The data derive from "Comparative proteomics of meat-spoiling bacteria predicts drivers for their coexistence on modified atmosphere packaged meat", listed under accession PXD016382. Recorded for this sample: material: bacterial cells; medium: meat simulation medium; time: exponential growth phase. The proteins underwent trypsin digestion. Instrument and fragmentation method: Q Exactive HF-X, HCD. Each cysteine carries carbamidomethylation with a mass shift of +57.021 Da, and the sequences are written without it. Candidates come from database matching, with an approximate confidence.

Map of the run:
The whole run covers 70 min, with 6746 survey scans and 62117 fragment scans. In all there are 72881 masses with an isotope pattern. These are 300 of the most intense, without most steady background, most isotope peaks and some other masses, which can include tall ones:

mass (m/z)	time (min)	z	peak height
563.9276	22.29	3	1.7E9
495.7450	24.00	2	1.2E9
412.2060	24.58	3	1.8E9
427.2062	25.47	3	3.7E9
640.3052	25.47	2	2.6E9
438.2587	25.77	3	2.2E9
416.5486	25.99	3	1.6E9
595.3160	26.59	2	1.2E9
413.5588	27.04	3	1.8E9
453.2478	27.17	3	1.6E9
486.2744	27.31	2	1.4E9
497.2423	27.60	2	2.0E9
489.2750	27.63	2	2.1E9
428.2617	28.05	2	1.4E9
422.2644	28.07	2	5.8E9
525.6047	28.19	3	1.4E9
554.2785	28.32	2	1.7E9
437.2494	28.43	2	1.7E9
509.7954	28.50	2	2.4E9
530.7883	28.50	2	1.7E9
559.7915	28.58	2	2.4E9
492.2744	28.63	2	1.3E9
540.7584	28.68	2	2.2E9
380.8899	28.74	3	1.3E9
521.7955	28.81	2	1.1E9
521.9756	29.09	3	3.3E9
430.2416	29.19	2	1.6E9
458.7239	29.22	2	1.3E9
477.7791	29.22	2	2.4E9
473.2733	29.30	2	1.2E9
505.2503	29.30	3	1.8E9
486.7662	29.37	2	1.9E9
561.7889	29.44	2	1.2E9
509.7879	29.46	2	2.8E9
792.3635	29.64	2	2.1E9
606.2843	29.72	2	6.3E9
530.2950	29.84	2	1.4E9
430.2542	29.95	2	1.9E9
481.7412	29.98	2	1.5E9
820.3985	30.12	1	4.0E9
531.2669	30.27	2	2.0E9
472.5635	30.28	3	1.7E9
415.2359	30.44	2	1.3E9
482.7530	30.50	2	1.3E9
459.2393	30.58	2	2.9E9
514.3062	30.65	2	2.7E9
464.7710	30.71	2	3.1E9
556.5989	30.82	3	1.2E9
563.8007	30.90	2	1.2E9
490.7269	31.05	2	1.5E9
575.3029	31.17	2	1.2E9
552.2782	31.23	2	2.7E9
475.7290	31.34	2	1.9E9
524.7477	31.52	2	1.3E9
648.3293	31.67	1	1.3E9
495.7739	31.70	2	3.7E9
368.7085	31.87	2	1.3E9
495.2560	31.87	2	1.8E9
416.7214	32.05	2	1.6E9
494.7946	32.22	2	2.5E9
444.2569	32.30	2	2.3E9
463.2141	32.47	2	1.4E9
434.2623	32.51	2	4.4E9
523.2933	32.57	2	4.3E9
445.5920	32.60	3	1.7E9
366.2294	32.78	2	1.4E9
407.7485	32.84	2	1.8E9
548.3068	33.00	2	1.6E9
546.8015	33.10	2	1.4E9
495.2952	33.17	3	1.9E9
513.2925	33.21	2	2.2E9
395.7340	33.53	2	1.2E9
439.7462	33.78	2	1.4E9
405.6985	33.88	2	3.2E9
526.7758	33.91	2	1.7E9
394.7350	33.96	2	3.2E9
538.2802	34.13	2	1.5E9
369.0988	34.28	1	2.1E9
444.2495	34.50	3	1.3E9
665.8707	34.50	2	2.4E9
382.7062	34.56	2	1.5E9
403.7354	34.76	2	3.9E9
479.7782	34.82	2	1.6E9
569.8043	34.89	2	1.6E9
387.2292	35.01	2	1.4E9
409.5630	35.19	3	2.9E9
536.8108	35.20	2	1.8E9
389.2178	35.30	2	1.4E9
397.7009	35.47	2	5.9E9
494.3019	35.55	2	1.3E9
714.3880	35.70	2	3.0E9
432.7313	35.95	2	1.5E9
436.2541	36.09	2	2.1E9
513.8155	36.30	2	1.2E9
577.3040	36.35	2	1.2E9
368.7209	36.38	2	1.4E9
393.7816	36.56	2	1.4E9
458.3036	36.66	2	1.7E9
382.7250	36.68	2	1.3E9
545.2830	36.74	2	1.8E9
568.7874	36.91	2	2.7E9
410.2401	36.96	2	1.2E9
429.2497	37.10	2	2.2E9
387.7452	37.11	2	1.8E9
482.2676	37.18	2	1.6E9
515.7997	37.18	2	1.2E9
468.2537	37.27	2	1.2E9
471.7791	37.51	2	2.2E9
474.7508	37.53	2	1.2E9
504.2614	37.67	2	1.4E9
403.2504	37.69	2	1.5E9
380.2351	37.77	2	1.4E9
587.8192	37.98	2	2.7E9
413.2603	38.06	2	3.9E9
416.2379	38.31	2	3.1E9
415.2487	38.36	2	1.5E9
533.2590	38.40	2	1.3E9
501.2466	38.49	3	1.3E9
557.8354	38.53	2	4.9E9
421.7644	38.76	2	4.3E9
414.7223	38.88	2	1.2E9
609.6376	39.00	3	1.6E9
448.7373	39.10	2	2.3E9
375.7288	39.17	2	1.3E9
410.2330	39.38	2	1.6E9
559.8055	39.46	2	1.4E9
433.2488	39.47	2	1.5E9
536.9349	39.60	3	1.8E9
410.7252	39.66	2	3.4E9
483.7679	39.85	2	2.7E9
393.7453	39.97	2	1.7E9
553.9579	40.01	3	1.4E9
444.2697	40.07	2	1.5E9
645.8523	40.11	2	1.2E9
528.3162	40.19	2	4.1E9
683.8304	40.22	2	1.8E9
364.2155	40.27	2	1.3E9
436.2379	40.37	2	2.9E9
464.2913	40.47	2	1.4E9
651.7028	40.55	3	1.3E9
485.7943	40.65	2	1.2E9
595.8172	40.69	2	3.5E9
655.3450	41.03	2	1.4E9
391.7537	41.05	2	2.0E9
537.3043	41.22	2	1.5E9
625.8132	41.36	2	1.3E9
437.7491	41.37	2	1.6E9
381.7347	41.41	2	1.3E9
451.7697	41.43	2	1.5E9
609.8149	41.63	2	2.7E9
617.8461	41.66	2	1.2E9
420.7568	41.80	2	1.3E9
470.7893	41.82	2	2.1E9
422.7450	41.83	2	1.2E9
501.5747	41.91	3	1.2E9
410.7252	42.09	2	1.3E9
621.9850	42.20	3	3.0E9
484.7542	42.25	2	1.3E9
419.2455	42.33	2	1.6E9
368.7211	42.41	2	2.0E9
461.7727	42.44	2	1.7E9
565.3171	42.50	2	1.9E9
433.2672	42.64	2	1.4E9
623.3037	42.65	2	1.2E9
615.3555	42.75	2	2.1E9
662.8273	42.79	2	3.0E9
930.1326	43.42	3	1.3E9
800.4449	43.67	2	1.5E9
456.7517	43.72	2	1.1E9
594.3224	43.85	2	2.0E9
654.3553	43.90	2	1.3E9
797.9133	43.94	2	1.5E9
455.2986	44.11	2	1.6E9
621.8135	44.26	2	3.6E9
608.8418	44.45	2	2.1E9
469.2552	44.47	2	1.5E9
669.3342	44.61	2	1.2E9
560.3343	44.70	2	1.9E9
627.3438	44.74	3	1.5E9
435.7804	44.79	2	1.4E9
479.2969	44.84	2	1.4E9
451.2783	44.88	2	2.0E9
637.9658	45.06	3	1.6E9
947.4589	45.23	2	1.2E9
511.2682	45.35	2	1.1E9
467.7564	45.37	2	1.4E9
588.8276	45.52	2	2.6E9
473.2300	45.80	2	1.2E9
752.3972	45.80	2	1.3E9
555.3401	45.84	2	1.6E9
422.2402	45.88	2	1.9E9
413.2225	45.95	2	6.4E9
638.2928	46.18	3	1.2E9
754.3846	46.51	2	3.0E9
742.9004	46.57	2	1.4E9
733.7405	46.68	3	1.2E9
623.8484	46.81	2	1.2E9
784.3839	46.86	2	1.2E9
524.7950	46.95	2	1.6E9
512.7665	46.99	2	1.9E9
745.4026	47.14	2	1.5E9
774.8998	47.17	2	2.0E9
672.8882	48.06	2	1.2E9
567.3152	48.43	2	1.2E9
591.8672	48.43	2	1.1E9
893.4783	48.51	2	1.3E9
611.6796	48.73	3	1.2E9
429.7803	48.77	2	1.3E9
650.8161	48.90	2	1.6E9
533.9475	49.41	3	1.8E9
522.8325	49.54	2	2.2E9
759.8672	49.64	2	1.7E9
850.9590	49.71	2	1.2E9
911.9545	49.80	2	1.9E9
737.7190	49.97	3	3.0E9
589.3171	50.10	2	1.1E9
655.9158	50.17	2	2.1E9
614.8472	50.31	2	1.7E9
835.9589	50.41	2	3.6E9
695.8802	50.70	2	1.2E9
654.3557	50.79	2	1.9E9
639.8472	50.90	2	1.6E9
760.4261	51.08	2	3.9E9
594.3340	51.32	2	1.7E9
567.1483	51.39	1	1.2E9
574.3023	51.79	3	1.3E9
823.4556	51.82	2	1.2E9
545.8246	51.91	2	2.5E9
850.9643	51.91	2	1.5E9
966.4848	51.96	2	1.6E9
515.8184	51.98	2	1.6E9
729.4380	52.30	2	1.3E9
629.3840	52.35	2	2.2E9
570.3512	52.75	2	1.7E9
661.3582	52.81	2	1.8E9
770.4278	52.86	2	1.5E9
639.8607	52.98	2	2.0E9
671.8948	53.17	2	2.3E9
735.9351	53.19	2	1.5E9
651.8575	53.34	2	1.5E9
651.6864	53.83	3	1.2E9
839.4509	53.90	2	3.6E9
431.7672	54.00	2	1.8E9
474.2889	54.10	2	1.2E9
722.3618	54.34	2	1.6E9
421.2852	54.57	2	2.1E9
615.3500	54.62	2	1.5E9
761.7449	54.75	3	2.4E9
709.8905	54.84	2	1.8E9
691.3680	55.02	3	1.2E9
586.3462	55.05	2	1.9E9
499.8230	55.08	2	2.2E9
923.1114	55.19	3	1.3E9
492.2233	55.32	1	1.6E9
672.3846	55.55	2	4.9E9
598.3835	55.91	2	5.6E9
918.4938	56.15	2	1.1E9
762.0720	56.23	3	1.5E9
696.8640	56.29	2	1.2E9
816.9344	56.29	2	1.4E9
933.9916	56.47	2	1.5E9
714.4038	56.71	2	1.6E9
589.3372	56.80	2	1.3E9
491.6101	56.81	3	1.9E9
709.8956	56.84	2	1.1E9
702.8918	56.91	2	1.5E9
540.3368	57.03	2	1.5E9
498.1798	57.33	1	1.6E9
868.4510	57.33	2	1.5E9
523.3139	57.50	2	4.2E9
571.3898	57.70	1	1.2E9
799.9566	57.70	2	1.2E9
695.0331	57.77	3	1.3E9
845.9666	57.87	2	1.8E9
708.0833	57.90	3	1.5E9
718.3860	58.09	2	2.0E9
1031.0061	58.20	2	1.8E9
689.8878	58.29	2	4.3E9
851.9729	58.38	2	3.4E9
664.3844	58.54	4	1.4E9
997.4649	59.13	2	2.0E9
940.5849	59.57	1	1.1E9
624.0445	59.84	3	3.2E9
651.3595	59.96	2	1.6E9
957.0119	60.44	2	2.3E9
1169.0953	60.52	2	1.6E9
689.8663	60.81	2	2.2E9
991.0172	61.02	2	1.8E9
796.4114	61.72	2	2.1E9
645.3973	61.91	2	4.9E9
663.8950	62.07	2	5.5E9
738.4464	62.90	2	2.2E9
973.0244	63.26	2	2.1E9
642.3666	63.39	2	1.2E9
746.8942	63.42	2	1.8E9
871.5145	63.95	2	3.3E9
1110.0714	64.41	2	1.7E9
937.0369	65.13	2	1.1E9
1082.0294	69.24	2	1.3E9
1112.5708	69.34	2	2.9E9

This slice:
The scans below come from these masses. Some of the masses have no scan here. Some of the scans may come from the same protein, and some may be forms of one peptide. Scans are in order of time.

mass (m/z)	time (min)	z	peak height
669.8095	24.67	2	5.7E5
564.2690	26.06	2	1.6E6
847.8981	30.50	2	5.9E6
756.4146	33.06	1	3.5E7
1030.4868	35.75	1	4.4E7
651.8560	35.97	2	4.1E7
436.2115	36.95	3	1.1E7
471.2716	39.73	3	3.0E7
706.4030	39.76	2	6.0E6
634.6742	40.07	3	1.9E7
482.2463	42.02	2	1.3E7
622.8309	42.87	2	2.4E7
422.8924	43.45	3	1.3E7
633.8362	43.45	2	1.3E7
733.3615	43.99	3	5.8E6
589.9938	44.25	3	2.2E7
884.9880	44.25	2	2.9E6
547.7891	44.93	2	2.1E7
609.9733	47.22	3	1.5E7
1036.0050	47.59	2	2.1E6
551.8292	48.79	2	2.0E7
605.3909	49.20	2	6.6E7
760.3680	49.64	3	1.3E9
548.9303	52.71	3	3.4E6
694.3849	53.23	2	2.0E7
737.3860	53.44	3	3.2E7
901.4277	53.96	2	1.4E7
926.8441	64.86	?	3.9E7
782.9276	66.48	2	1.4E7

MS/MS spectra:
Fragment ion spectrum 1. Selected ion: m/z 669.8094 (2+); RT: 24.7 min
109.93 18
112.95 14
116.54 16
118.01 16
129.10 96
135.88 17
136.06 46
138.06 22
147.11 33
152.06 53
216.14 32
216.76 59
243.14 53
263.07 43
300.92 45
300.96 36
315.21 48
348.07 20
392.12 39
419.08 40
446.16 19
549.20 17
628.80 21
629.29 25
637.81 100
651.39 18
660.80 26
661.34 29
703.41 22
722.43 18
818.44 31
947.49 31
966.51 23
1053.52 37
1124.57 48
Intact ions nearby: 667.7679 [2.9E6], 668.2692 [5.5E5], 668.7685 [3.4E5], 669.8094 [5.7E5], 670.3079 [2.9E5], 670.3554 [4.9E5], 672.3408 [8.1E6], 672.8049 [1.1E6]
Interpretation: M[+15.9949]DEEDLM[+15.9949]KPAK
Est. probability: 0.99
From: Magnesium-transporting ATPase, P-type 1 (mgtA, A0A5F0MDN8)
Annotated peaks: y1-H2O = 129.10; y1 = 147.11; b2 = 263.07; y3 = 315.21; b3 = 392.12; parent-CH4SO^2+ = 637.81; parent-H2O^2+ = 660.80; y6 = 703.41; y7 = 818.44; y8 = 947.49

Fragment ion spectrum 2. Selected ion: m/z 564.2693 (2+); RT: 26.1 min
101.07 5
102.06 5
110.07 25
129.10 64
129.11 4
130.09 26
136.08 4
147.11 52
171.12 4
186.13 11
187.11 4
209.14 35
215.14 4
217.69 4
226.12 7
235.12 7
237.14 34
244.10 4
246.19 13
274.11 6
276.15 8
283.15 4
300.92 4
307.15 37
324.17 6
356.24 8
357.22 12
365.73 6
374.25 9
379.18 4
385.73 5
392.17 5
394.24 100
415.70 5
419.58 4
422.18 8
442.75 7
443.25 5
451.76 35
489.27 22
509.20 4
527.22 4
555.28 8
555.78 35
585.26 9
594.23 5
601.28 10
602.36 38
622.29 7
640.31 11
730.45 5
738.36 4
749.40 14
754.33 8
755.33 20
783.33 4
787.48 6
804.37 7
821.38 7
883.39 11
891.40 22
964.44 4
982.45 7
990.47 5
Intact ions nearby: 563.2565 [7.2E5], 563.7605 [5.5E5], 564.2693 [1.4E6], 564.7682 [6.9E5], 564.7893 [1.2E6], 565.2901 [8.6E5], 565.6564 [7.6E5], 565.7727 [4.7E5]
Interpretation: HVSPIGDN[+0.9840]CK
Est. probability: 0.99
From: Magnesium-transporting ATPase, P-type 1 (mgtA, A0A5F0MDN8)
Annotated peaks: imm. H = 110.07; y1-H2O = 129.10; y1-NH3 = 130.09; y1 = 147.11; a2 = 209.14; b2 = 237.14; y2 = 307.15; b3 = 324.17; y3 = 422.18; y5 = 594.23; y7 = 804.37; b8 = 821.38; y8 = 891.40; y9 = 990.47

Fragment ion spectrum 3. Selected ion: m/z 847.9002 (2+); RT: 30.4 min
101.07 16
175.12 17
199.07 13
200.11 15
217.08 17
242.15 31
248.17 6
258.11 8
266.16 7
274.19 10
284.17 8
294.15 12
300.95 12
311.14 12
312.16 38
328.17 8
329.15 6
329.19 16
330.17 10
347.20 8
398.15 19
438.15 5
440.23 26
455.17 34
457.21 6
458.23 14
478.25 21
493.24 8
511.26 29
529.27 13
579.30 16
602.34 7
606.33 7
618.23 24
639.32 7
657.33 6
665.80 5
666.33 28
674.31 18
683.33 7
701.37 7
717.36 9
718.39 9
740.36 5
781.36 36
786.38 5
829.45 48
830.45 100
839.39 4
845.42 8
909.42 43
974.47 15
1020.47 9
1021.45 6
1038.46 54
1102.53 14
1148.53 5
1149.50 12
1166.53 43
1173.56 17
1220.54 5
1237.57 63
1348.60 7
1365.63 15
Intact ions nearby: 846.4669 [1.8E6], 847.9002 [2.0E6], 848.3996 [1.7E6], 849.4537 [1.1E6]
Interpretation: ESIQAQEQDSTGM[+15.9949]VR
Est. probability: 0.99
From: Phosphate-binding protein (MX635_08100, A0AAW8RAF7)
Annotated peaks: imm. Q = 101.07; y1 = 175.12; b2-H2O = 199.07; int(QA) = 200.11; b2 = 217.08; int(IQ) = 242.15; int(QE) = 258.11; y2 = 274.19; int(AQE-H2O) = 311.14; b3-H2O = 312.16; int(QAQ) = 328.17; int(AQE) = 329.15; int(SIQ) = 329.19; b3 = 330.17; b4-H2O = 440.23; int(QAQE) = 457.21; b4 = 458.23; y4 = 478.25; b5-H2O = 511.26; b5 = 529.27; y5 = 579.30; b6-H2O = 639.32; b6 = 657.33; y6 = 666.33; y12-H2O^2+ = 674.31; y7-CH4SO = 717.36; y7 = 781.36; b7 = 786.38; parent-NH3^2+ = 839.39; y8-CH4SO = 845.42; y8 = 909.42; y9-CH4SO = 974.47; y9-H2O = 1020.47; y9-NH3 = 1021.45; y9 = 1038.46; y10-CH4SO = 1102.53; y10-H2O = 1148.53; y10-NH3 = 1149.50; y10 = 1166.53; y11-CH4SO = 1173.56; y11-NH3 = 1220.54; y11 = 1237.57; y12-NH3 = 1348.60; y12 = 1365.63

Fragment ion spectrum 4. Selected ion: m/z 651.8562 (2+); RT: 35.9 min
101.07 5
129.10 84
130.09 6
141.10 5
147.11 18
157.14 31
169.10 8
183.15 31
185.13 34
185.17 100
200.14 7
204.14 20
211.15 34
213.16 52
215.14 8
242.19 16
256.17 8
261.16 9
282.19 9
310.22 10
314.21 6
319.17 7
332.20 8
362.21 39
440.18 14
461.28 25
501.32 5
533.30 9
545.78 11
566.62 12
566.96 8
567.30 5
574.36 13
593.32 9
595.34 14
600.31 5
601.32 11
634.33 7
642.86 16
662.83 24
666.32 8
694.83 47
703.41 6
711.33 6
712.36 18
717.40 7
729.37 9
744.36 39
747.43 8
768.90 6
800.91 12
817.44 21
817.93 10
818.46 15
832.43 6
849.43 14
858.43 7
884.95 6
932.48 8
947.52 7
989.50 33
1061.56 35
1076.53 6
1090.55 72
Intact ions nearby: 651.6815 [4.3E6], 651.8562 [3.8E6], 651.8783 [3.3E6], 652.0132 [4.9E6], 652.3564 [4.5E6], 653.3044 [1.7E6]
Interpretation: VLTGDNEIVSQK
Est. probability: 0.99
From: Magnesium-transporting ATPase, P-type 1 (mgtA, A0A5F0MDN8)
Annotated peaks: imm. Q = 101.07; y1-H2O = 129.10; y1-NH3 = 130.09; y1 = 147.11; a2 = 185.17; b2 = 213.16; b3 = 314.21; y3 = 362.21; y4 = 461.28; y10^2+ = 545.78; y5 = 574.36; y11-H2O^2+ = 593.32; parent-H2O^2+ = 642.86; y6 = 703.41; b7-H2O = 711.33; y8 = 932.48; y9 = 989.50; y10 = 1090.55
Likely co-fragmented peptide: LKNEATITLDGK (2+, m/z 651.88): y2 = 204.14; b2 = 242.19; y3 = 319.17; y5 = 533.30; y7 = 747.43; y9 = 947.52; y10 = 1061.56

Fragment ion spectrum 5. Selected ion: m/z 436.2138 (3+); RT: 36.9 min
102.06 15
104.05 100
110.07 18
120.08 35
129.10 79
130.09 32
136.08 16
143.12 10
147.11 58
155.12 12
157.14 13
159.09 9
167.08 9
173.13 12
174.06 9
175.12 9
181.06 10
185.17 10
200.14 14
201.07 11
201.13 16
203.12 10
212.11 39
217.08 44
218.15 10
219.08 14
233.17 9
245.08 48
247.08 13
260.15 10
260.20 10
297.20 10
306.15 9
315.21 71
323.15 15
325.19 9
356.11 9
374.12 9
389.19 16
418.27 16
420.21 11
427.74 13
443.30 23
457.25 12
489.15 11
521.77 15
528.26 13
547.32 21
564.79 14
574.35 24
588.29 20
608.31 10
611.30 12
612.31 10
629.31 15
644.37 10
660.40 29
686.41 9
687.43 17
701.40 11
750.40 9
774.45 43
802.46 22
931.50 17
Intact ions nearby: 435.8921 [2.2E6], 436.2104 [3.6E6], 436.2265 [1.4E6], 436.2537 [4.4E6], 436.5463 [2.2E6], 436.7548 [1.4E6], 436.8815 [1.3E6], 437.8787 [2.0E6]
Interpretation: MDEEDLMKPAK
Est. probability: 0.99
From: Magnesium-transporting ATPase, P-type 1 (mgtA, A0A5F0MDN8)
Annotated peaks: imm. E = 102.06; imm. M = 104.05; y1-H2O = 129.10; y1-NH3 = 130.09; y1 = 147.11; y2-H2O = 200.14; y2-NH3 = 201.13; y2 = 218.15; a2 = 219.08; b2 = 247.08; y3-H2O = 297.20; y3 = 315.21; int(DEE-H2O) = 356.11; int(DEE) = 374.12; y4 = 443.30; y8-H2O^2+ = 457.25; int(DEED) = 489.15; y9-H2O^2+ = 521.77; y5 = 574.35; y10^2+ = 588.29; y6 = 687.43; y7 = 802.46; y8 = 931.50
Likely co-fragmented peptide: PNIESAIK (2+, m/z 436.25): b2 = 212.11; y2 = 260.20; b3 = 325.19; y4 = 418.27; y5 = 547.32; b6 = 612.31; y6 = 660.40; y7 = 774.45

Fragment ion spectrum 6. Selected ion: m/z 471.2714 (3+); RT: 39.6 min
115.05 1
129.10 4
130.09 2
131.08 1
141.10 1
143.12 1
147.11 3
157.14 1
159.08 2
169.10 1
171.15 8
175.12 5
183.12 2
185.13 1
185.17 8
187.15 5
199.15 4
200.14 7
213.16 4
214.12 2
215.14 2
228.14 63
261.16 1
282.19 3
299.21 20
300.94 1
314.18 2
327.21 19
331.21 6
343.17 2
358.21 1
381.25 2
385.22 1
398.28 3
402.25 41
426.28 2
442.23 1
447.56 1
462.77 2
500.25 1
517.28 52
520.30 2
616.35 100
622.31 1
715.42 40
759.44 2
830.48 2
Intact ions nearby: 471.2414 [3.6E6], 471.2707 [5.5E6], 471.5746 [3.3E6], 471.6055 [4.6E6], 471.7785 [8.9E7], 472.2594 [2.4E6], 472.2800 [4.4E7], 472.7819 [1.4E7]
Interpretation: TGTITEDHVVLVK
Est. probability: 0.90
From: Magnesium-transporting ATPase, P-type 1 (mgtA, A0A5F0MDN8)
Annotated peaks: y1-NH3 = 130.09; a2 = 131.08; y1 = 147.11; b2 = 159.08; y9^2+ = 520.30

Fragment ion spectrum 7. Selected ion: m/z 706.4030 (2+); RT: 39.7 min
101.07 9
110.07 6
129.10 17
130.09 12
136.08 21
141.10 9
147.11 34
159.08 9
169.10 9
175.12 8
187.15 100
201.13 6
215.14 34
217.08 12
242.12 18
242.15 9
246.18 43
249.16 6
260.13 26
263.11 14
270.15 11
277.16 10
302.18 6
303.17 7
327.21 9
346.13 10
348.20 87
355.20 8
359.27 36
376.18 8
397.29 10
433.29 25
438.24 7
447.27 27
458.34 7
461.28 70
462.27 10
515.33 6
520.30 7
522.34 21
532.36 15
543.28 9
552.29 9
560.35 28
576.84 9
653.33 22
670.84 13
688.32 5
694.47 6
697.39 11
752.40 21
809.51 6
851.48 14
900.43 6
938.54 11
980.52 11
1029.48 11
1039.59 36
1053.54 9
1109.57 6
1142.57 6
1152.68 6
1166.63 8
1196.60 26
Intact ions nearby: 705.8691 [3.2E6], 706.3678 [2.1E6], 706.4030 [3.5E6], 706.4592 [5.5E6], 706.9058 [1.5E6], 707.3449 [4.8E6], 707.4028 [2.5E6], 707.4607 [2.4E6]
The same neutral mass as scan 6, at another charge and at about the same time. Shared peaks include scan 6's b2, y1 and y9^2+.
Interpretation: TGTITEDHVVLVK
Est. probability: 0.99
From: Magnesium-transporting ATPase, P-type 1 (mgtA, A0A5F0MDN8)
Annotated peaks: imm. H = 110.07; y1-H2O = 129.10; y1-NH3 = 130.09; y1 = 147.11; b2 = 159.08; b3-H2O = 242.12; y2 = 246.18; b3 = 260.13; int(TED) = 346.13; b4-H2O = 355.20; y3 = 359.27; y4 = 458.34; y9^2+ = 520.30; y10^2+ = 576.84; y6 = 694.47; parent-H2O^2+ = 697.39; y7 = 809.51; y8 = 938.54; y9 = 1039.59; b10 = 1053.54; y10 = 1152.68; b11 = 1166.63
Likely co-fragmented peptide: APTIEEIDHQMK (2+, m/z 706.36): b2 = 169.10; b3 = 270.15; y4 = 543.28; y8 = 1029.48; y9 = 1142.57

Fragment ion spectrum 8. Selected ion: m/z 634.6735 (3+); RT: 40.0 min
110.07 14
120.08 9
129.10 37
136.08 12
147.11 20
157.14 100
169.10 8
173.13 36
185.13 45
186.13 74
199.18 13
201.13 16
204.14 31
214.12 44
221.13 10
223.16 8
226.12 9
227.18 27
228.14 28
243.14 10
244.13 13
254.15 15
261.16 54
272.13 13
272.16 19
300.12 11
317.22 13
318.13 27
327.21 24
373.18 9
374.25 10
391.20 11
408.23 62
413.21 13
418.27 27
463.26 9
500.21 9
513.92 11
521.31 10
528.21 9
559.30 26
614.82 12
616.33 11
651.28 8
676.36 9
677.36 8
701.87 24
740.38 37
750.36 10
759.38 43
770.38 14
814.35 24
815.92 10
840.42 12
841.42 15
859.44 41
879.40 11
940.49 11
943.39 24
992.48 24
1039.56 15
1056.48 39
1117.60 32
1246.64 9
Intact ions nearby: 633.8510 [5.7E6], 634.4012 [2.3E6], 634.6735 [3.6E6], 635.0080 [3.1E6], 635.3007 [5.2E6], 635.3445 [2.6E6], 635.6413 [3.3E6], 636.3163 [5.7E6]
Interpretation: ALSIDGVEPTDKNVTTNK
Est. probability: 0.99
From: Phosphate-binding protein (MX635_08100, A0AAW8RAF7)
Annotated peaks: y1-H2O = 129.10; y1 = 147.11; a2 = 157.14; b2 = 185.13; y2-NH3 = 244.13; b3-H2O = 254.15; y2 = 261.16; int(DGV) = 272.13; b3 = 272.16; y4 = 463.26; y10^2+ = 559.30; y11-H2O^2+ = 614.82; y13^2+ = 701.87; y14^2+ = 759.38; y15^2+ = 815.92; y16^2+ = 859.44; y10 = 1117.60; y11 = 1246.64

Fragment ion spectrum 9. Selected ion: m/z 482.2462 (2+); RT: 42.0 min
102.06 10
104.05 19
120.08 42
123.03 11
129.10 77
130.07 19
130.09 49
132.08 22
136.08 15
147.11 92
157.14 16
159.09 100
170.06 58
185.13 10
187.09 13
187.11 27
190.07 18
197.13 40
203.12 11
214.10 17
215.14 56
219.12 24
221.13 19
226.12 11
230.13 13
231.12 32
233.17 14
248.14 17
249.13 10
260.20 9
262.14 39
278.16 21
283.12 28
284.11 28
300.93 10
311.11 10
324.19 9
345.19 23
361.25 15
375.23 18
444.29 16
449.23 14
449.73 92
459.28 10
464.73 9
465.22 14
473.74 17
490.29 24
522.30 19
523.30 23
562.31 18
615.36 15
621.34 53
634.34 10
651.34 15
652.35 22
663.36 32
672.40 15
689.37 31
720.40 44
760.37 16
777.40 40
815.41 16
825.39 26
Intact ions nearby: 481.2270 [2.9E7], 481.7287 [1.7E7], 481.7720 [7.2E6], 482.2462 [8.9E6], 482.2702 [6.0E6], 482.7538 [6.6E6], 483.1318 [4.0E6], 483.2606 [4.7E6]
Interpretation: WNTGNLMK
Est. probability: 0.99
From: Magnesium-transporting ATPase, P-type 1 (mgtA, A0A5F0MDN8)
Annotated peaks: imm. M = 104.05; y1-H2O = 129.10; y1-NH3 = 130.09; y1 = 147.11; imm. W = 159.09; y2 = 278.16; b2-NH3 = 284.11; y5 = 562.31; y6 = 663.36; y7-NH3 = 760.37; y7 = 777.40
Likely co-fragmented peptide: EIVMETIK (2+, m/z 481.77): y2 = 260.20; y3 = 361.25; y4 = 490.29; y5 = 621.34; y6 = 720.40

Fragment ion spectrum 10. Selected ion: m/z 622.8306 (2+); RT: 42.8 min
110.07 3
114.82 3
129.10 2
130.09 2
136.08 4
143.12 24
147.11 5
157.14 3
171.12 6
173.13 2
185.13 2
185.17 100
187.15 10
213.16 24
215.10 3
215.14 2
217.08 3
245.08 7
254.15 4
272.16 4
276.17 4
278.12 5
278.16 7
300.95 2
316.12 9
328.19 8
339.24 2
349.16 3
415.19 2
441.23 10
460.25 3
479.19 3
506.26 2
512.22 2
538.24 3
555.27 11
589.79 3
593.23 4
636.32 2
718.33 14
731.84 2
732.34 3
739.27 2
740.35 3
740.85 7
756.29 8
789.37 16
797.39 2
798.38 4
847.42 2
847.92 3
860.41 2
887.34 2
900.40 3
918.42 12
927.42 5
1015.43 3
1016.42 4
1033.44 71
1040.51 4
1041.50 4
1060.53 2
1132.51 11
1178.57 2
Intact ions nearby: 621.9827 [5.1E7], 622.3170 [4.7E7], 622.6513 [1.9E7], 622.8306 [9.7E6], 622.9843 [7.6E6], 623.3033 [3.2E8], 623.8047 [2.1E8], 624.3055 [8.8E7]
Compared with scan 8, the neutral mass is about 657.35 Da lighter. Shared peaks include that scan's b2, b3 and y1. Moved by the same mass: that scan's y10 to 460.25 (y4 here).
Interpretation: ALSIDGVEPTDK
Est. probability: 0.90
From: Phosphate-binding protein (MX635_08100, A0AAW8RAF7)
Annotated peaks: y1-H2O = 129.10; y1-NH3 = 130.09; y1 = 147.11; a2 = 157.14; b2 = 185.13; b3-H2O = 254.15; b3 = 272.16; y4 = 460.25; y8 = 860.41; y10 = 1060.53
Likely co-fragmented peptide: LVDEAYNYMK (2+, m/z 623.30): b2 = 213.16; y2 = 278.16; b3 = 328.19; y4 = 555.27; y5 = 718.33; y6 = 789.37; y7 = 918.42; y8 = 1033.44; y9 = 1132.51

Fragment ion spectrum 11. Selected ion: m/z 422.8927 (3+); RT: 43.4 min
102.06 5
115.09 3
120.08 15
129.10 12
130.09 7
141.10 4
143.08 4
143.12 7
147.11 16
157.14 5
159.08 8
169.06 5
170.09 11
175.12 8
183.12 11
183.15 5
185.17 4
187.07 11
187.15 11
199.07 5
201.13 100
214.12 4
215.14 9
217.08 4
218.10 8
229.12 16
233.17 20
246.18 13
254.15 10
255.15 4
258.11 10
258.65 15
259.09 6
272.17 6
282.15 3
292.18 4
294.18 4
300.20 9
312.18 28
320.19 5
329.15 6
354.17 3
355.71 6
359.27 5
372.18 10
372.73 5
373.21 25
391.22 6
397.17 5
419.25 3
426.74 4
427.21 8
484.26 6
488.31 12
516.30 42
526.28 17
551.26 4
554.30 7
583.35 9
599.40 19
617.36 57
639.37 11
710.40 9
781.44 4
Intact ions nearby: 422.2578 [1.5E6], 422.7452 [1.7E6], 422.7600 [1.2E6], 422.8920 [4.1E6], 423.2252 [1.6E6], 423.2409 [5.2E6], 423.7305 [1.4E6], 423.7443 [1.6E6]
Interpretation: EGIDAAALVDHR
Est. probability: 0.99
From: Phosphate-binding protein (MX635_08100, A0AAW8RAF7)
Annotated peaks: a1 = 102.06; a2 = 159.08; b2-H2O = 169.06; y1 = 175.12; b2 = 187.07; int(AAA) = 214.12; int(DAA) = 258.11; b3-H2O = 282.15; y2 = 312.18; y5^2+ = 320.19; int(DAAA) = 329.15; y6^2+ = 355.71; y7^2+ = 391.22; b4-H2O = 397.17; y8^2+ = 426.74; y3 = 427.21; y9^2+ = 484.26; y4 = 526.28; y5 = 639.37; y6 = 710.40; y7 = 781.44

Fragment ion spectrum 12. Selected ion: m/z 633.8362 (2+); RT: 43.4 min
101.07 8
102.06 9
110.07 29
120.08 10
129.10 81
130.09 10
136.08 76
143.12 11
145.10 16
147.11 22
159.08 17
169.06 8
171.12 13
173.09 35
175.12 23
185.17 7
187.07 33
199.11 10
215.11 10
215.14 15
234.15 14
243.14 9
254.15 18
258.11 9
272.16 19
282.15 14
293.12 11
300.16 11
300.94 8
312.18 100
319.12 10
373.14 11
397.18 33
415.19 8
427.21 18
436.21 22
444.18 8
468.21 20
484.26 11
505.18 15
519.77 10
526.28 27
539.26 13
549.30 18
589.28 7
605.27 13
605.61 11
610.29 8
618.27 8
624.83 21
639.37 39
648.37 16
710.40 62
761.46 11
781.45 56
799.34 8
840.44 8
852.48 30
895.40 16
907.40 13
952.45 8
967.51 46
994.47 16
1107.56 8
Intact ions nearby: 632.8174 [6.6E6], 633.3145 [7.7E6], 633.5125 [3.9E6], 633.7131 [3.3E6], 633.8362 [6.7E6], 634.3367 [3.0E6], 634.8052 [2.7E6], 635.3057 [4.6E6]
Same neutral mass as scan 11, in a different charge state and at about the same time. Recurring here: scan 11's y1, y2, y3, y4, y5, y6, y7 and y9^2+.
Interpretation: EGIDAAALVDHR
Est. probability: 0.99
From: Phosphate-binding protein (MX635_08100, A0AAW8RAF7)
Annotated peaks: a1 = 102.06; imm. H = 110.07; int(GI-CO) = 143.12; a2 = 159.08; b2-H2O = 169.06; int(GI) = 171.12; y1 = 175.12; b2 = 187.07; int(VD) = 215.11; int(DAA) = 258.11; a3 = 272.16; b3-H2O = 282.15; b3 = 300.16; y2 = 312.18; b4-H2O = 397.18; b4 = 415.19; y3 = 427.21; b5-H2O = 468.21; y9^2+ = 484.26; y4 = 526.28; b6-H2O = 539.26; b7-H2O = 610.29; parent-H2O^2+ = 624.83; y5 = 639.37; y6 = 710.40; y7 = 781.45; y8 = 852.48; y9 = 967.51

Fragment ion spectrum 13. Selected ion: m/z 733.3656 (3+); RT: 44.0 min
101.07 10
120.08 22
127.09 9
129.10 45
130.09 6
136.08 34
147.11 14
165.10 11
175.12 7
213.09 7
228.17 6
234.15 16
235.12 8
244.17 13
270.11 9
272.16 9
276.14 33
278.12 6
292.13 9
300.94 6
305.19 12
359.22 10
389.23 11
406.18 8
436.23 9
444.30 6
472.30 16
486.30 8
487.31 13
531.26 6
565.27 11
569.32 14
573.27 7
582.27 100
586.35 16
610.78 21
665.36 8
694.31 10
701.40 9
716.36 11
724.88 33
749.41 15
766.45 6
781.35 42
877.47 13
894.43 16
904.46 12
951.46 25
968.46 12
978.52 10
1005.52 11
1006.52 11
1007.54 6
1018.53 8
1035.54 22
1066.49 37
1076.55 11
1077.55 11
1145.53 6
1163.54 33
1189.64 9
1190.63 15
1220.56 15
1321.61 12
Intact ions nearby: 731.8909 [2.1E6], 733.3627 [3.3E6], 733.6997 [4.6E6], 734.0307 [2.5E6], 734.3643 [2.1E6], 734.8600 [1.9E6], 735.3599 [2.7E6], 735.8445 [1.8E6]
Interpretation: KVMINYQTGPN[+0.9840]GLSEEMASK
Est. probability: 0.99
From: Magnesium-transporting ATPase, P-type 1 (mgtA, A0A5F0MDN8)
Annotated peaks: imm. Q = 101.07; y1-H2O = 129.10; y1-NH3 = 130.09; imm. Y = 136.08; y1 = 147.11; int(PN[+0.9840]) = 213.09; b2 = 228.17; y2 = 234.15; int(GPN[+0.9840]) = 270.11; int(NY) = 278.12; int(YQ) = 292.13; y3 = 305.19; b3 = 359.22; int(NYQ) = 406.18; y4 = 436.23; a4 = 444.30; b4 = 472.30; y5 = 565.27; b5-NH3 = 569.32; y11-H2O^2+ = 573.27; y11^2+ = 582.27; b5 = 586.35; y12^2+ = 610.78; y6 = 694.31; b6 = 749.41; y7 = 781.35; b7 = 877.47; y8 = 894.43; y9 = 951.46; b8 = 978.52; b9 = 1035.54; y10 = 1066.49; y11-H2O = 1145.53; y11 = 1163.54; y12 = 1220.56; y13 = 1321.61

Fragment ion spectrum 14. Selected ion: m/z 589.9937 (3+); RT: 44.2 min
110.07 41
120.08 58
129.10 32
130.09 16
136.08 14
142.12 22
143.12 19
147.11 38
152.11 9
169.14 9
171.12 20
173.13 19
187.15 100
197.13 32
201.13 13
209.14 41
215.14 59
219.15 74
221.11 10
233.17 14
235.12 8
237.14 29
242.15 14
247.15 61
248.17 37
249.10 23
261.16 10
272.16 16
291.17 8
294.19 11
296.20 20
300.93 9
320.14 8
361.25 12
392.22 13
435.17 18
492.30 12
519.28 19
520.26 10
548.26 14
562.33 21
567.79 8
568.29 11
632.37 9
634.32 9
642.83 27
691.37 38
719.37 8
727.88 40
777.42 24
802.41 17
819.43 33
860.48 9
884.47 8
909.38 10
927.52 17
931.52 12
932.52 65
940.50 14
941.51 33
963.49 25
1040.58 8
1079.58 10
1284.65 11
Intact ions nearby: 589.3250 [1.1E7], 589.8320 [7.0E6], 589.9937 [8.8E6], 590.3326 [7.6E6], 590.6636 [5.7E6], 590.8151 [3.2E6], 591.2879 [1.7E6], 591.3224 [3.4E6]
Interpretation: LTVAVNNEGHQLMITK
Est. probability: 0.90
From: Magnesium-transporting ATPase, P-type 1 (mgtA, A0A5F0MDN8)
Annotated peaks: imm. H = 110.07; y1-H2O = 129.10; y1-NH3 = 130.09; y1 = 147.11; a2 = 187.15; b2-H2O = 197.13; b2 = 215.14; y2 = 248.17; int(TVA) = 272.16; y5-H2O^2+ = 294.19; b3-H2O = 296.20; y3 = 361.25; y4 = 492.30; y11-NH3^2+ = 634.32; y11^2+ = 642.83; y13-NH3^2+ = 719.37; y13^2+ = 727.88; y14^2+ = 777.42; y15-NH3^2+ = 819.43; y8 = 927.52; y11 = 1284.65

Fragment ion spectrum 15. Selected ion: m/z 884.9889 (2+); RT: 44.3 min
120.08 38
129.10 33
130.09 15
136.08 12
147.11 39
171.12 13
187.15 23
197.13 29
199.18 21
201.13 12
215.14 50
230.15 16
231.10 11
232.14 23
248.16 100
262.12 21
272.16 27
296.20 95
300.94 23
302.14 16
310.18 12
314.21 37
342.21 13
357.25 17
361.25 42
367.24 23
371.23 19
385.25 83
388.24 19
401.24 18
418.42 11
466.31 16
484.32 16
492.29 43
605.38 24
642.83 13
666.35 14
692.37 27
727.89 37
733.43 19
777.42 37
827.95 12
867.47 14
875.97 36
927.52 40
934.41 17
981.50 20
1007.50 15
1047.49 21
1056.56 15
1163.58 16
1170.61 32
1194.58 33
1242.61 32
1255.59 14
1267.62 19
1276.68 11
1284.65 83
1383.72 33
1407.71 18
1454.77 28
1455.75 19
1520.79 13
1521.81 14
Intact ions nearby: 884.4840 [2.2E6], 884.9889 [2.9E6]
Interpretation: LTVAVNNEGHQLMITK isolated at M+1
Est. probability: 0.99
From: Magnesium-transporting ATPase, P-type 1 (mgtA, A0A5F0MDN8)
Annotated peaks: y1-H2O = 129.10; y1-NH3 = 130.09; y1 = 147.11; int(VA) = 171.12; a2 = 187.15; b2-H2O = 197.13; int(TV) = 201.13; b2 = 215.14; y2-H2O = 230.15; y2 = 248.16; int(TVA) = 272.16; b3-H2O = 296.20; b3 = 314.21; a4 = 357.25; y3 = 361.25; b4-H2O = 367.24; int(TVAV) = 371.23; b4 = 385.25; b5-H2O = 466.31; b5 = 484.32; y4 = 492.29; y5 = 605.38; y11^2+ = 642.83; y12^2+ = 692.37; y13^2+ = 727.89; y6 = 733.43; y14^2+ = 777.42; y15^2+ = 827.95; parent-NH3^2+ = 875.97; y8 = 927.52; y9 = 1056.56; b11 = 1163.58; y10 = 1170.61; y11-NH3 = 1267.62; b12 = 1276.68; y11 = 1284.65; y12 = 1383.72; b13 = 1407.71; y13 = 1454.77

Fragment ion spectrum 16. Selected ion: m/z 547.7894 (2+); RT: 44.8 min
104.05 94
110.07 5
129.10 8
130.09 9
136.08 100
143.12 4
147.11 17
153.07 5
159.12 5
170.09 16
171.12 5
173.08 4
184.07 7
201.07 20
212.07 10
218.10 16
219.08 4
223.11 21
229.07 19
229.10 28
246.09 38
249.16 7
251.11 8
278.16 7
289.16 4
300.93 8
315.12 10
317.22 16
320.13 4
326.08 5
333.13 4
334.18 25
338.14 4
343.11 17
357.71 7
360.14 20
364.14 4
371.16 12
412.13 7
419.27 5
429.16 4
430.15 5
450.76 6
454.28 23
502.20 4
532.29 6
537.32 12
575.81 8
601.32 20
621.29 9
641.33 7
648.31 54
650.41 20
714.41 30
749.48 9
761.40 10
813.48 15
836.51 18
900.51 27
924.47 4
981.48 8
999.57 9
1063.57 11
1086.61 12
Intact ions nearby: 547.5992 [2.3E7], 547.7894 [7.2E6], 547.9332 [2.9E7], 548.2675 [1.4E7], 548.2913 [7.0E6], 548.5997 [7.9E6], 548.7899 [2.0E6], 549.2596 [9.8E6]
Interpretation: LGYLPSADMK
Est. probability: 0.99
From: Phosphate-binding protein (MX635_08100, A0AAW8RAF7)
Annotated peaks: imm. M = 104.05; y1-H2O = 129.10; y1-NH3 = 130.09; imm. Y = 136.08; a2 = 143.12; y1 = 147.11; b2 = 171.12; y2 = 278.16; b3 = 334.18; int(PSAD) = 371.16; int(PSADM) = 502.20; y6 = 648.31; y7 = 761.40; y8 = 924.47; y9 = 981.48
Likely co-fragmented peptide: MNNMSYSVLM[+15.9949]HGLK (3+, m/z 547.60): b2 = 246.09; y3 = 317.22; b3 = 360.14; y4 = 454.28; y5 = 601.32; y6 = 714.41; y7 = 813.48; y8 = 900.51; y9 = 1063.57

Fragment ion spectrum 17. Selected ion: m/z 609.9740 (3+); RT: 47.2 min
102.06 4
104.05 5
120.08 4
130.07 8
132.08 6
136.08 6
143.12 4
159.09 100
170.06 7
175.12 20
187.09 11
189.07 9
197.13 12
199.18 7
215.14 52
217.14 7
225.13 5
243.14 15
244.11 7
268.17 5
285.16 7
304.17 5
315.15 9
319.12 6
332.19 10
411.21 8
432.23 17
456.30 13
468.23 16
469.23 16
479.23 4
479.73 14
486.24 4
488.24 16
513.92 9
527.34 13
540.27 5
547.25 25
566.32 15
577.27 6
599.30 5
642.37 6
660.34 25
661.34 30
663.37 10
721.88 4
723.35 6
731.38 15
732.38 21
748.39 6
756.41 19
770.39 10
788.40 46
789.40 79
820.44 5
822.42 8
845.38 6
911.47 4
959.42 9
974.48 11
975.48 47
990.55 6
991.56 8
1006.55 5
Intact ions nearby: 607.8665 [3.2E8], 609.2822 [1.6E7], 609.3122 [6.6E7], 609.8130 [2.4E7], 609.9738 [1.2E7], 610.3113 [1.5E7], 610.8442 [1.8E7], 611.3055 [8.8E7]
Interpretation: GHTVGFMGDGINDAPALR
Est. probability: 0.90
From: Magnesium-transporting ATPase, P-type 1 (mgtA, A0A5F0MDN8)
Annotated peaks: imm. M = 104.05; imm. F = 120.08; y1 = 175.12; y4 = 456.30; y5 = 527.34; b6 = 599.30; y6 = 642.37; y7 = 756.41; b10 = 959.42
Likely co-fragmented peptide: ELWGAIDQER (2+, m/z 608.81): b2 = 243.14; y2 = 304.17; y3 = 432.23; b4 = 486.24; y4 = 547.25; y5 = 660.34; y6 = 731.38; y7 = 788.40; y8 = 974.48

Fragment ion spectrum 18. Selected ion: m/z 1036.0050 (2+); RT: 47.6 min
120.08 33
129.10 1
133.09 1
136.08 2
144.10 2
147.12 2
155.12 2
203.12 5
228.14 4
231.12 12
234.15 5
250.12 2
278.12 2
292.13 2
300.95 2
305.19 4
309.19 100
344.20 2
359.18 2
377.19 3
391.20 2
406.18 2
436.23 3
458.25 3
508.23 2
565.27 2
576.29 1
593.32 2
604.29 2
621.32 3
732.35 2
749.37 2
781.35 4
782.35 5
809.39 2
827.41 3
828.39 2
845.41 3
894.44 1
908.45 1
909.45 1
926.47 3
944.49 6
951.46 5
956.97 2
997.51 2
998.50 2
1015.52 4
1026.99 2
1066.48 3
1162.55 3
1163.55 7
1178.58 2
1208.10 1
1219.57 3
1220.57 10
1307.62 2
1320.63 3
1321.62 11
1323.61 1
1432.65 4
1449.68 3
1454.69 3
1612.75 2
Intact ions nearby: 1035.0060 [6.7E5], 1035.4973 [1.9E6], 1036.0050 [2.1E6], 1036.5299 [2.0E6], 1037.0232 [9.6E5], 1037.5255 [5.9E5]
Interpretation: VMINYQTSPSGLSEQMASK
Est. probability: 0.90
From: a variant or close relative of Magnesium-transporting ATPase, P-type 1 (mgtA, A0A5F0MDN8)
Annotated peaks: y1-H2O = 129.10; imm. Y = 136.08; y1 = 147.12; a2 = 203.12; b2 = 231.12; y2 = 234.15; y3 = 305.19; b3 = 344.20; y4 = 436.23; b4 = 458.25; a5 = 593.32; b5-NH3 = 604.29; b5 = 621.32; b6-NH3 = 732.35; b6 = 749.37

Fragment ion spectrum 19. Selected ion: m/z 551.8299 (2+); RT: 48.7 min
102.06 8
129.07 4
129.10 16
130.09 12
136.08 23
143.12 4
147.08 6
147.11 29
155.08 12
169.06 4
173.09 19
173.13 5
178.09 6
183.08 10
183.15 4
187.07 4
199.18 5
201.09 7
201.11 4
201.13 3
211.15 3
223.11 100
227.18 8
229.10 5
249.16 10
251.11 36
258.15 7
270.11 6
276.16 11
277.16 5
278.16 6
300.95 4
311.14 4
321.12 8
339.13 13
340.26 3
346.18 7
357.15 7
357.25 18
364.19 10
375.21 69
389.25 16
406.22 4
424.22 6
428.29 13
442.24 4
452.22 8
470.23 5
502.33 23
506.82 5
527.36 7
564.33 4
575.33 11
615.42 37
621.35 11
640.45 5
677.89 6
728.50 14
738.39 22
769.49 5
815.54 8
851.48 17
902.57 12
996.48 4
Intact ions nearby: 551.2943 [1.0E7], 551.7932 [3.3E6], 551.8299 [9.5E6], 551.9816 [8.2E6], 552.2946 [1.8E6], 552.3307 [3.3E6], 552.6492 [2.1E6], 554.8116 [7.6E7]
Interpretation: EASSIILLEK
Est. probability: 0.99
From: Magnesium-transporting ATPase, P-type 1 (mgtA, A0A5F0MDN8)
Annotated peaks: a1 = 102.06; y1-H2O = 129.10; y1-NH3 = 130.09; y1 = 147.11; a2 = 173.09; b2-H2O = 183.08; b2 = 201.09; y2-H2O = 258.15; b3-H2O = 270.11; y2 = 276.16; int(IIL) = 340.26; y3 = 389.25; b5-H2O = 470.23; y4 = 502.33; y5 = 615.42; y6 = 728.50; y7 = 815.54; y8 = 902.57
Likely co-fragmented peptide: SYLYSIPMK (2+, m/z 551.29): b2 = 251.11; y2 = 278.16; b3 = 364.19; y3 = 375.21; y5 = 575.33; y6 = 738.39; y7 = 851.48

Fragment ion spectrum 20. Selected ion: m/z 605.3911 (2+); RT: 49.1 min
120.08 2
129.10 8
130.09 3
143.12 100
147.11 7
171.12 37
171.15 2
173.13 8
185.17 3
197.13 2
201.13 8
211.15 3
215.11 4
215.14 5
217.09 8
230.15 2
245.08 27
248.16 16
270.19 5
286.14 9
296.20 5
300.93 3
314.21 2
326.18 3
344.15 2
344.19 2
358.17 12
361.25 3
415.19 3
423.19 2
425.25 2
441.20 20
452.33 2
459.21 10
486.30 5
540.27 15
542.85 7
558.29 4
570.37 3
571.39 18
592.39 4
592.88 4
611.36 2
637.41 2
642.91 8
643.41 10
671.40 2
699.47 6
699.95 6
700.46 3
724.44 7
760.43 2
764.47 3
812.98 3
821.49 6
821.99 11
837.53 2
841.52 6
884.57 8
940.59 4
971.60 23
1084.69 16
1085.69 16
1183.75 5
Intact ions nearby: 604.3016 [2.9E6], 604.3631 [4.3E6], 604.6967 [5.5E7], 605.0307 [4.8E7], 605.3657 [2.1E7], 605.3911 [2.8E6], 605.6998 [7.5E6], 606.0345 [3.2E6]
Interpretation: VAVVGITPIVNK
Est. probability: 0.99
From: Phosphate-binding protein (MX635_08100, A0AAW8RAF7)
Annotated peaks: y1-H2O = 129.10; y1-NH3 = 130.09; a2 = 143.12; y1 = 147.11; b2 = 171.12; b3 = 270.19; y5 = 570.37; y8 = 841.52; y9 = 940.59
Likely co-fragmented peptide: AVDELTVISGQKPLITK (3+, m/z 604.70): y2 = 248.16; b3 = 286.14; y3 = 361.25; b4 = 415.19; y5 = 571.39; y8 = 884.57; y9 = 971.60; y10 = 1084.69; y11 = 1183.75

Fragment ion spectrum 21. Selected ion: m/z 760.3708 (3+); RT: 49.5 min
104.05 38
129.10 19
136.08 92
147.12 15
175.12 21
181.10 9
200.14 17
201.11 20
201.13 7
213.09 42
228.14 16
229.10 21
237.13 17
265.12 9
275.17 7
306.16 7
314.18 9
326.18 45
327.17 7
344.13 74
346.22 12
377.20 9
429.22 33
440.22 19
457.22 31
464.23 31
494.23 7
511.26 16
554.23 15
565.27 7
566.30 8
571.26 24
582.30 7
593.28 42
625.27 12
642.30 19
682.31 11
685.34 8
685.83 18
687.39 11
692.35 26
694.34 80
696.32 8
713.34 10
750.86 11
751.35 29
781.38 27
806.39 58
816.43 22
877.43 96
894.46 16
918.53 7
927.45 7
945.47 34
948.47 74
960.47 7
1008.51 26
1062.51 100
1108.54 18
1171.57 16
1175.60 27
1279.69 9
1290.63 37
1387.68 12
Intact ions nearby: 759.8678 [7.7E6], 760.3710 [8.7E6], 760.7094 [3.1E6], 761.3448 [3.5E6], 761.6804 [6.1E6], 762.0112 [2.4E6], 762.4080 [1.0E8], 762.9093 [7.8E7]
Interpretation: NLMDHAVINYYEENNLAQK
Est. probability: 0.99
From: Magnesium-transporting ATPase, P-type 1 (mgtA, A0A5F0MDN8)
Annotated peaks: imm. M = 104.05; y1-H2O = 129.10; imm. Y = 136.08; y1 = 147.12; a2 = 200.14; b2 = 228.14; y2 = 275.17; y3 = 346.22; y8-H2O^2+ = 464.23; b6 = 682.31; y6 = 687.39; b7 = 781.38; y7 = 816.43; b8-NH3 = 877.43; b8 = 894.46; y8 = 945.47; b9 = 1008.51; y9 = 1108.54; b10 = 1171.57
Likely co-fragmented peptide: MPDLNAANVESAMR (2+, m/z 759.87): y1 = 175.12; b2 = 229.10; y2 = 306.16; b3 = 344.13; y3 = 377.20; b4 = 457.22; b5 = 571.26; y5 = 593.28; b6 = 642.30; y6 = 692.35; b7 = 713.34; y7 = 806.39; y9 = 948.47; y10 = 1062.51; y11 = 1175.60; y12 = 1290.63; y13 = 1387.68

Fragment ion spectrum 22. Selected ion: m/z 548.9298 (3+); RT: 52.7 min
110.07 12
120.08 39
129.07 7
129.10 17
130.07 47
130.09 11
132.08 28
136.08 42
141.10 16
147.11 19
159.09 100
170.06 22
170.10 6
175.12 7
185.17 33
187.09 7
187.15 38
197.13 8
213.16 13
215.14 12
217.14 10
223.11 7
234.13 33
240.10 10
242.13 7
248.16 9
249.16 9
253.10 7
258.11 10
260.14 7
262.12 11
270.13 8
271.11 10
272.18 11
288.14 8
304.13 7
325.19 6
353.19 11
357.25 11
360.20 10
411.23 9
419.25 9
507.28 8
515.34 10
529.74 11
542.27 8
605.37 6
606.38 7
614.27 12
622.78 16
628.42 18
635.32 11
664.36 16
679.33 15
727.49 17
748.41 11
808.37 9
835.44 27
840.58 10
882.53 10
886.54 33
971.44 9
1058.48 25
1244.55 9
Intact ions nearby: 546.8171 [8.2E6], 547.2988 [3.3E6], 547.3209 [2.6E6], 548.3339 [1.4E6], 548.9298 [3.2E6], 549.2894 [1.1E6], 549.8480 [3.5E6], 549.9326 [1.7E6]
Interpretation: WTIWSYEHMYTK
Est. probability: 0.99
From: Phosphate-binding protein (MX635_08100, A0AAW8RAF7)
Annotated peaks: imm. H = 110.07; y1-H2O = 129.10; y1-NH3 = 130.09; imm. Y = 136.08; y1 = 147.11; imm. W = 159.09; y2 = 248.16; a2 = 260.14; b2-H2O = 270.13; b2 = 288.14; y3 = 411.23; y8^2+ = 529.74; y4 = 542.27; y9-NH3^2+ = 614.27; y9^2+ = 622.78; y5 = 679.33; y6 = 808.37; y7 = 971.44; y8 = 1058.48; y9 = 1244.55

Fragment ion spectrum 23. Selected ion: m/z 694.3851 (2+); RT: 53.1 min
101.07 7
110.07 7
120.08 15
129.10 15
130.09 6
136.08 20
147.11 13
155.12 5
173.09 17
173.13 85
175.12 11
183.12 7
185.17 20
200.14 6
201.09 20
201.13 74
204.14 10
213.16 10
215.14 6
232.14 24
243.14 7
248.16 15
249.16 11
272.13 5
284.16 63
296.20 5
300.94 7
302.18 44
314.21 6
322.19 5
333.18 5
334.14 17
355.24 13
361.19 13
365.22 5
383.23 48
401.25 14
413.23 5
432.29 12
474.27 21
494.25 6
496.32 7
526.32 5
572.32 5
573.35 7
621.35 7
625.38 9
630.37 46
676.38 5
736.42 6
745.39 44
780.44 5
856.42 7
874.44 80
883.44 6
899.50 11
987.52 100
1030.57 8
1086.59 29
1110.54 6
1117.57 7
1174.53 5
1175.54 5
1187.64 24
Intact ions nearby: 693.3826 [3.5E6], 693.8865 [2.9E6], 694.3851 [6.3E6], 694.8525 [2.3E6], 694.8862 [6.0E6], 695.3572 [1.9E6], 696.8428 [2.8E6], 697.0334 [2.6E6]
Interpretation: SLTVLEDGVLEGR
Est. probability: 0.99
From: Magnesium-transporting ATPase, P-type 1 (mgtA, A0A5F0MDN8)
Annotated peaks: a2 = 173.13; y1 = 175.12; b2-H2O = 183.12; int(VL-CO) = 185.17; b2 = 201.13; int(VL) = 213.16; int(LT) = 215.14; y2 = 232.14; int(LE) = 243.14; b3-H2O = 284.16; int(LTV-H2O) = 296.20; b3 = 302.18; int(LTV) = 314.21; y3 = 361.19; b4-H2O = 383.23; b4 = 401.25; y4 = 474.27; b5-H2O = 496.32; y6 = 630.37; y7 = 745.39; y8-H2O = 856.42; y8 = 874.44; y9 = 987.52; y10 = 1086.59; y11 = 1187.64

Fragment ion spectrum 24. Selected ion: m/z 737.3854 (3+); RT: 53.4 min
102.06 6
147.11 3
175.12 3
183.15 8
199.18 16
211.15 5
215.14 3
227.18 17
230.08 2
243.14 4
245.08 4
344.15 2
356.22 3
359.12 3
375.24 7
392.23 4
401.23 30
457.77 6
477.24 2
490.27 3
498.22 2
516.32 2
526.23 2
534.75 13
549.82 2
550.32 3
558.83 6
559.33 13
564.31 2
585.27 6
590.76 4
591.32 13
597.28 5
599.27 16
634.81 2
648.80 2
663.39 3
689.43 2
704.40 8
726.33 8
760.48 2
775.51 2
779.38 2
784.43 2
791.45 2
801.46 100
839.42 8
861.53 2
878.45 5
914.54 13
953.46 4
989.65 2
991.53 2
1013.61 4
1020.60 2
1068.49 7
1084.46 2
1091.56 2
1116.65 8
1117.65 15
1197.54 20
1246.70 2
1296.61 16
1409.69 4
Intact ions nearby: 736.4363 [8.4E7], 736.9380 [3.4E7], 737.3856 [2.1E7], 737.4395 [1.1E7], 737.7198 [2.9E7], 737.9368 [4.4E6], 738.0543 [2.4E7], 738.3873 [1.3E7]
Interpretation: ICSHVEINDEVIPLTDSLR
Est. probability: 0.99
From: Magnesium-transporting ATPase, P-type 1 (mgtA, A0A5F0MDN8)
Annotated peaks: imm. E = 102.06; y1 = 175.12; int(IP-CO) = 183.15; int(IP) = 211.15; int(LT) = 215.14; int(ND) = 230.08; int(EI) = 243.14; int(DE) = 245.08; int(DEV) = 344.15; int(NDE) = 359.12; y3 = 375.24; y7-H2O^2+ = 392.23; y7^2+ = 401.23; y8^2+ = 457.77; b8^2+ = 477.24; y4 = 490.27; b4 = 498.22; b9-NH3^2+ = 526.23; b9^2+ = 534.75; b10-NH3^2+ = 590.76; y5 = 591.32; b5 = 597.28; b10^2+ = 599.27; b11^2+ = 648.80; y6 = 704.40; b6 = 726.33; y7-NH3 = 784.43; y7 = 801.46; b7 = 839.42; y8 = 914.54; b8 = 953.46; y9 = 1013.61; b9 = 1068.49; b10 = 1197.54; b11 = 1296.61; b12 = 1409.69

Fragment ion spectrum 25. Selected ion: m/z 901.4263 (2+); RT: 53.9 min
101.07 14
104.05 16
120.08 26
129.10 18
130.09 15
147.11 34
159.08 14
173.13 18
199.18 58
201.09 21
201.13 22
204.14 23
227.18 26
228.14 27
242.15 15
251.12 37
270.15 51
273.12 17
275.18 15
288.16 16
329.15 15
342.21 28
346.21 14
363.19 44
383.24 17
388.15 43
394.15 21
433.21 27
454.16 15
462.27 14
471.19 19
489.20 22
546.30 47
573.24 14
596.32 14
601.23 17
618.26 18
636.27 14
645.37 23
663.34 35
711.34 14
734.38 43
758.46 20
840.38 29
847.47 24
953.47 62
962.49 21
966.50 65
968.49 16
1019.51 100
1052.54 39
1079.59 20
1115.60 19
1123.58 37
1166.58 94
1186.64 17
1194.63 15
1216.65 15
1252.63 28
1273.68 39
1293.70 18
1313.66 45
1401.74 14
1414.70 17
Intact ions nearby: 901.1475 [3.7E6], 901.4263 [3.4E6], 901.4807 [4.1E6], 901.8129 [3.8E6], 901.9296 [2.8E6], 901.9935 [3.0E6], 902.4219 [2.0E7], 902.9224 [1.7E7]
Interpretation: TGNDTFFGDIASNVSEK
Est. probability: 0.99
From: Magnesium-transporting ATPase, P-type 1 (mgtA, A0A5F0MDN8)
Annotated peaks: imm. F = 120.08; y1-H2O = 129.10; y1-NH3 = 130.09; y1 = 147.11; b2 = 159.08; b3 = 273.12; y3 = 363.19; b4 = 388.15; y4 = 462.27; b5-H2O = 471.19; b5 = 489.20; b6-H2O = 618.26; b6 = 636.27; y6 = 663.34; y7 = 734.38; y8 = 847.47; y9 = 962.49; y10 = 1019.51; y11 = 1166.58; y12 = 1313.66; y13 = 1414.70
Likely co-fragmented peptide: MFDSAEAVIEDSYAAGK (2+, m/z 902.43): y2 = 204.14; y3 = 275.18; y4 = 346.21; b3 = 394.15; y7 = 711.34; y8 = 840.38; y9 = 953.47; y10 = 1052.54; y11 = 1123.58; y12 = 1252.63

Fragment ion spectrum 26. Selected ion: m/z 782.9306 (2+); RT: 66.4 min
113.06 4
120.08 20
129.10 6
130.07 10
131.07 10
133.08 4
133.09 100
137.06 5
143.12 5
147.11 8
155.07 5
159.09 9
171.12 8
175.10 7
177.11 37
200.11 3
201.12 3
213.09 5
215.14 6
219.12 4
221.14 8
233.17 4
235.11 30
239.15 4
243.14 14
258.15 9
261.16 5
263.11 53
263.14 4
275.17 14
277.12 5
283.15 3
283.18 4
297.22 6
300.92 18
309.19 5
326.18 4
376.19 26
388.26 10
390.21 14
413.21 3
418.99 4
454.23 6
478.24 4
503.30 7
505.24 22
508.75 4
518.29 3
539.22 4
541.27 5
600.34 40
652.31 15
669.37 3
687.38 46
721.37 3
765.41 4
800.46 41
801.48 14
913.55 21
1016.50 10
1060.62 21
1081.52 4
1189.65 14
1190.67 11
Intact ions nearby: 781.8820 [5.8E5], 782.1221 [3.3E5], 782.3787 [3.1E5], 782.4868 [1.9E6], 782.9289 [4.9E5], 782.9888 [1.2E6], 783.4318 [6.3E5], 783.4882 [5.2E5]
Interpretation: DFIEFILSPDIQK
Est. probability: 0.99
From: Phosphate-binding protein (MX635_08100, A0AAW8RAF7)
Annotated peaks: imm. F = 120.08; y1-H2O = 129.10; y1 = 147.11; int(LS) = 201.12; int(PD) = 213.09; int(IE-CO) = 215.14; int(FI-CO) = 233.17; a2 = 235.11; int(IE) = 243.14; y2-NH3 = 258.15; int(FI) = 261.16; b2 = 263.11; y2 = 275.17; int(EF) = 277.12; int(PDI) = 326.18; b3 = 376.19; y3 = 388.26; int(FIE) = 390.21; int(LSPD) = 413.21; int(PDIQ) = 454.23; b4 = 505.24; y5 = 600.34; b5 = 652.31; y6-H2O = 669.37; y6 = 687.38; y7 = 800.46; y8 = 913.55; y9 = 1060.62; y10 = 1189.65

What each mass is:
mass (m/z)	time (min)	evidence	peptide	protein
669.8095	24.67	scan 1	M[+15.9949]DEEDLM[+15.9949]KPAK	mgtA
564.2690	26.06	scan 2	HVSPIGDN[+0.9840]CK	mgtA
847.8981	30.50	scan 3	ESIQAQEQDSTGM[+15.9949]VR	Phosphate-binding protein (A0AAW8RAF7)
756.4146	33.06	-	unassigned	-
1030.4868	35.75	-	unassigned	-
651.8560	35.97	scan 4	VLTGDNEIVSQK	mgtA
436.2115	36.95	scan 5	MDEEDLMKPAK	mgtA
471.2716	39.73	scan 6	TGTITEDHVVLVK	mgtA
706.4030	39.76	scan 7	TGTITEDHVVLVK	mgtA
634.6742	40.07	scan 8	ALSIDGVEPTDKNVTTNK	Phosphate-binding protein (A0AAW8RAF7)
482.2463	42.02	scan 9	WNTGNLMK	mgtA
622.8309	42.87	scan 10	ALSIDGVEPTDK	Phosphate-binding protein (A0AAW8RAF7)
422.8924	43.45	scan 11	EGIDAAALVDHR	Phosphate-binding protein (A0AAW8RAF7)
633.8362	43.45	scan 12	EGIDAAALVDHR	Phosphate-binding protein (A0AAW8RAF7)
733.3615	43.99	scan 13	KVMINYQTGPN[+0.9840]GLSEEMASK	mgtA
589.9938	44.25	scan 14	LTVAVNNEGHQLMITK	mgtA
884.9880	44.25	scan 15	LTVAVNNEGHQLMITK isolated at M+1	mgtA
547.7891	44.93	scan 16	LGYLPSADMK	Phosphate-binding protein (A0AAW8RAF7)
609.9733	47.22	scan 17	GHTVGFMGDGINDAPALR	mgtA
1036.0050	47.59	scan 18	VMINYQTSPSGLSEQMASK	a variant or close relative of mgtA
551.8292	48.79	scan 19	EASSIILLEK	mgtA
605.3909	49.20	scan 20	VAVVGITPIVNK	Phosphate-binding protein (A0AAW8RAF7)
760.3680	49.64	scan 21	NLMDHAVINYYEENNLAQK	mgtA
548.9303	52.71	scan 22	WTIWSYEHMYTK	Phosphate-binding protein (A0AAW8RAF7)
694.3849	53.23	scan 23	SLTVLEDGVLEGR	mgtA
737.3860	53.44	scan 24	ICSHVEINDEVIPLTDSLR	mgtA
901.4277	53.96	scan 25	TGNDTFFGDIASNVSEK	mgtA
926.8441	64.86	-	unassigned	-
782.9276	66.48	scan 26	DFIEFILSPDIQK	Phosphate-binding protein (A0AAW8RAF7)

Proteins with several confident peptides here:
- Scans 1, 2, 4, 5, 6, 7, 9, 13, 14, 15, 17, 18, 19, 21, 23, 24 and 25: 14 peptides of Magnesium-transporting ATPase, P-type 1 (mgtA, A0A5F0MDN8) or of its close relatives.
- Scans 3, 8, 10, 11, 12, 16, 20, 22 and 26: 8 peptides of Phosphate-binding protein (MX635_08100, A0AAW8RAF7). These scans cover residues 92-115, 172-186, 210-239, 248-260 and 266-275 of its 288 residues.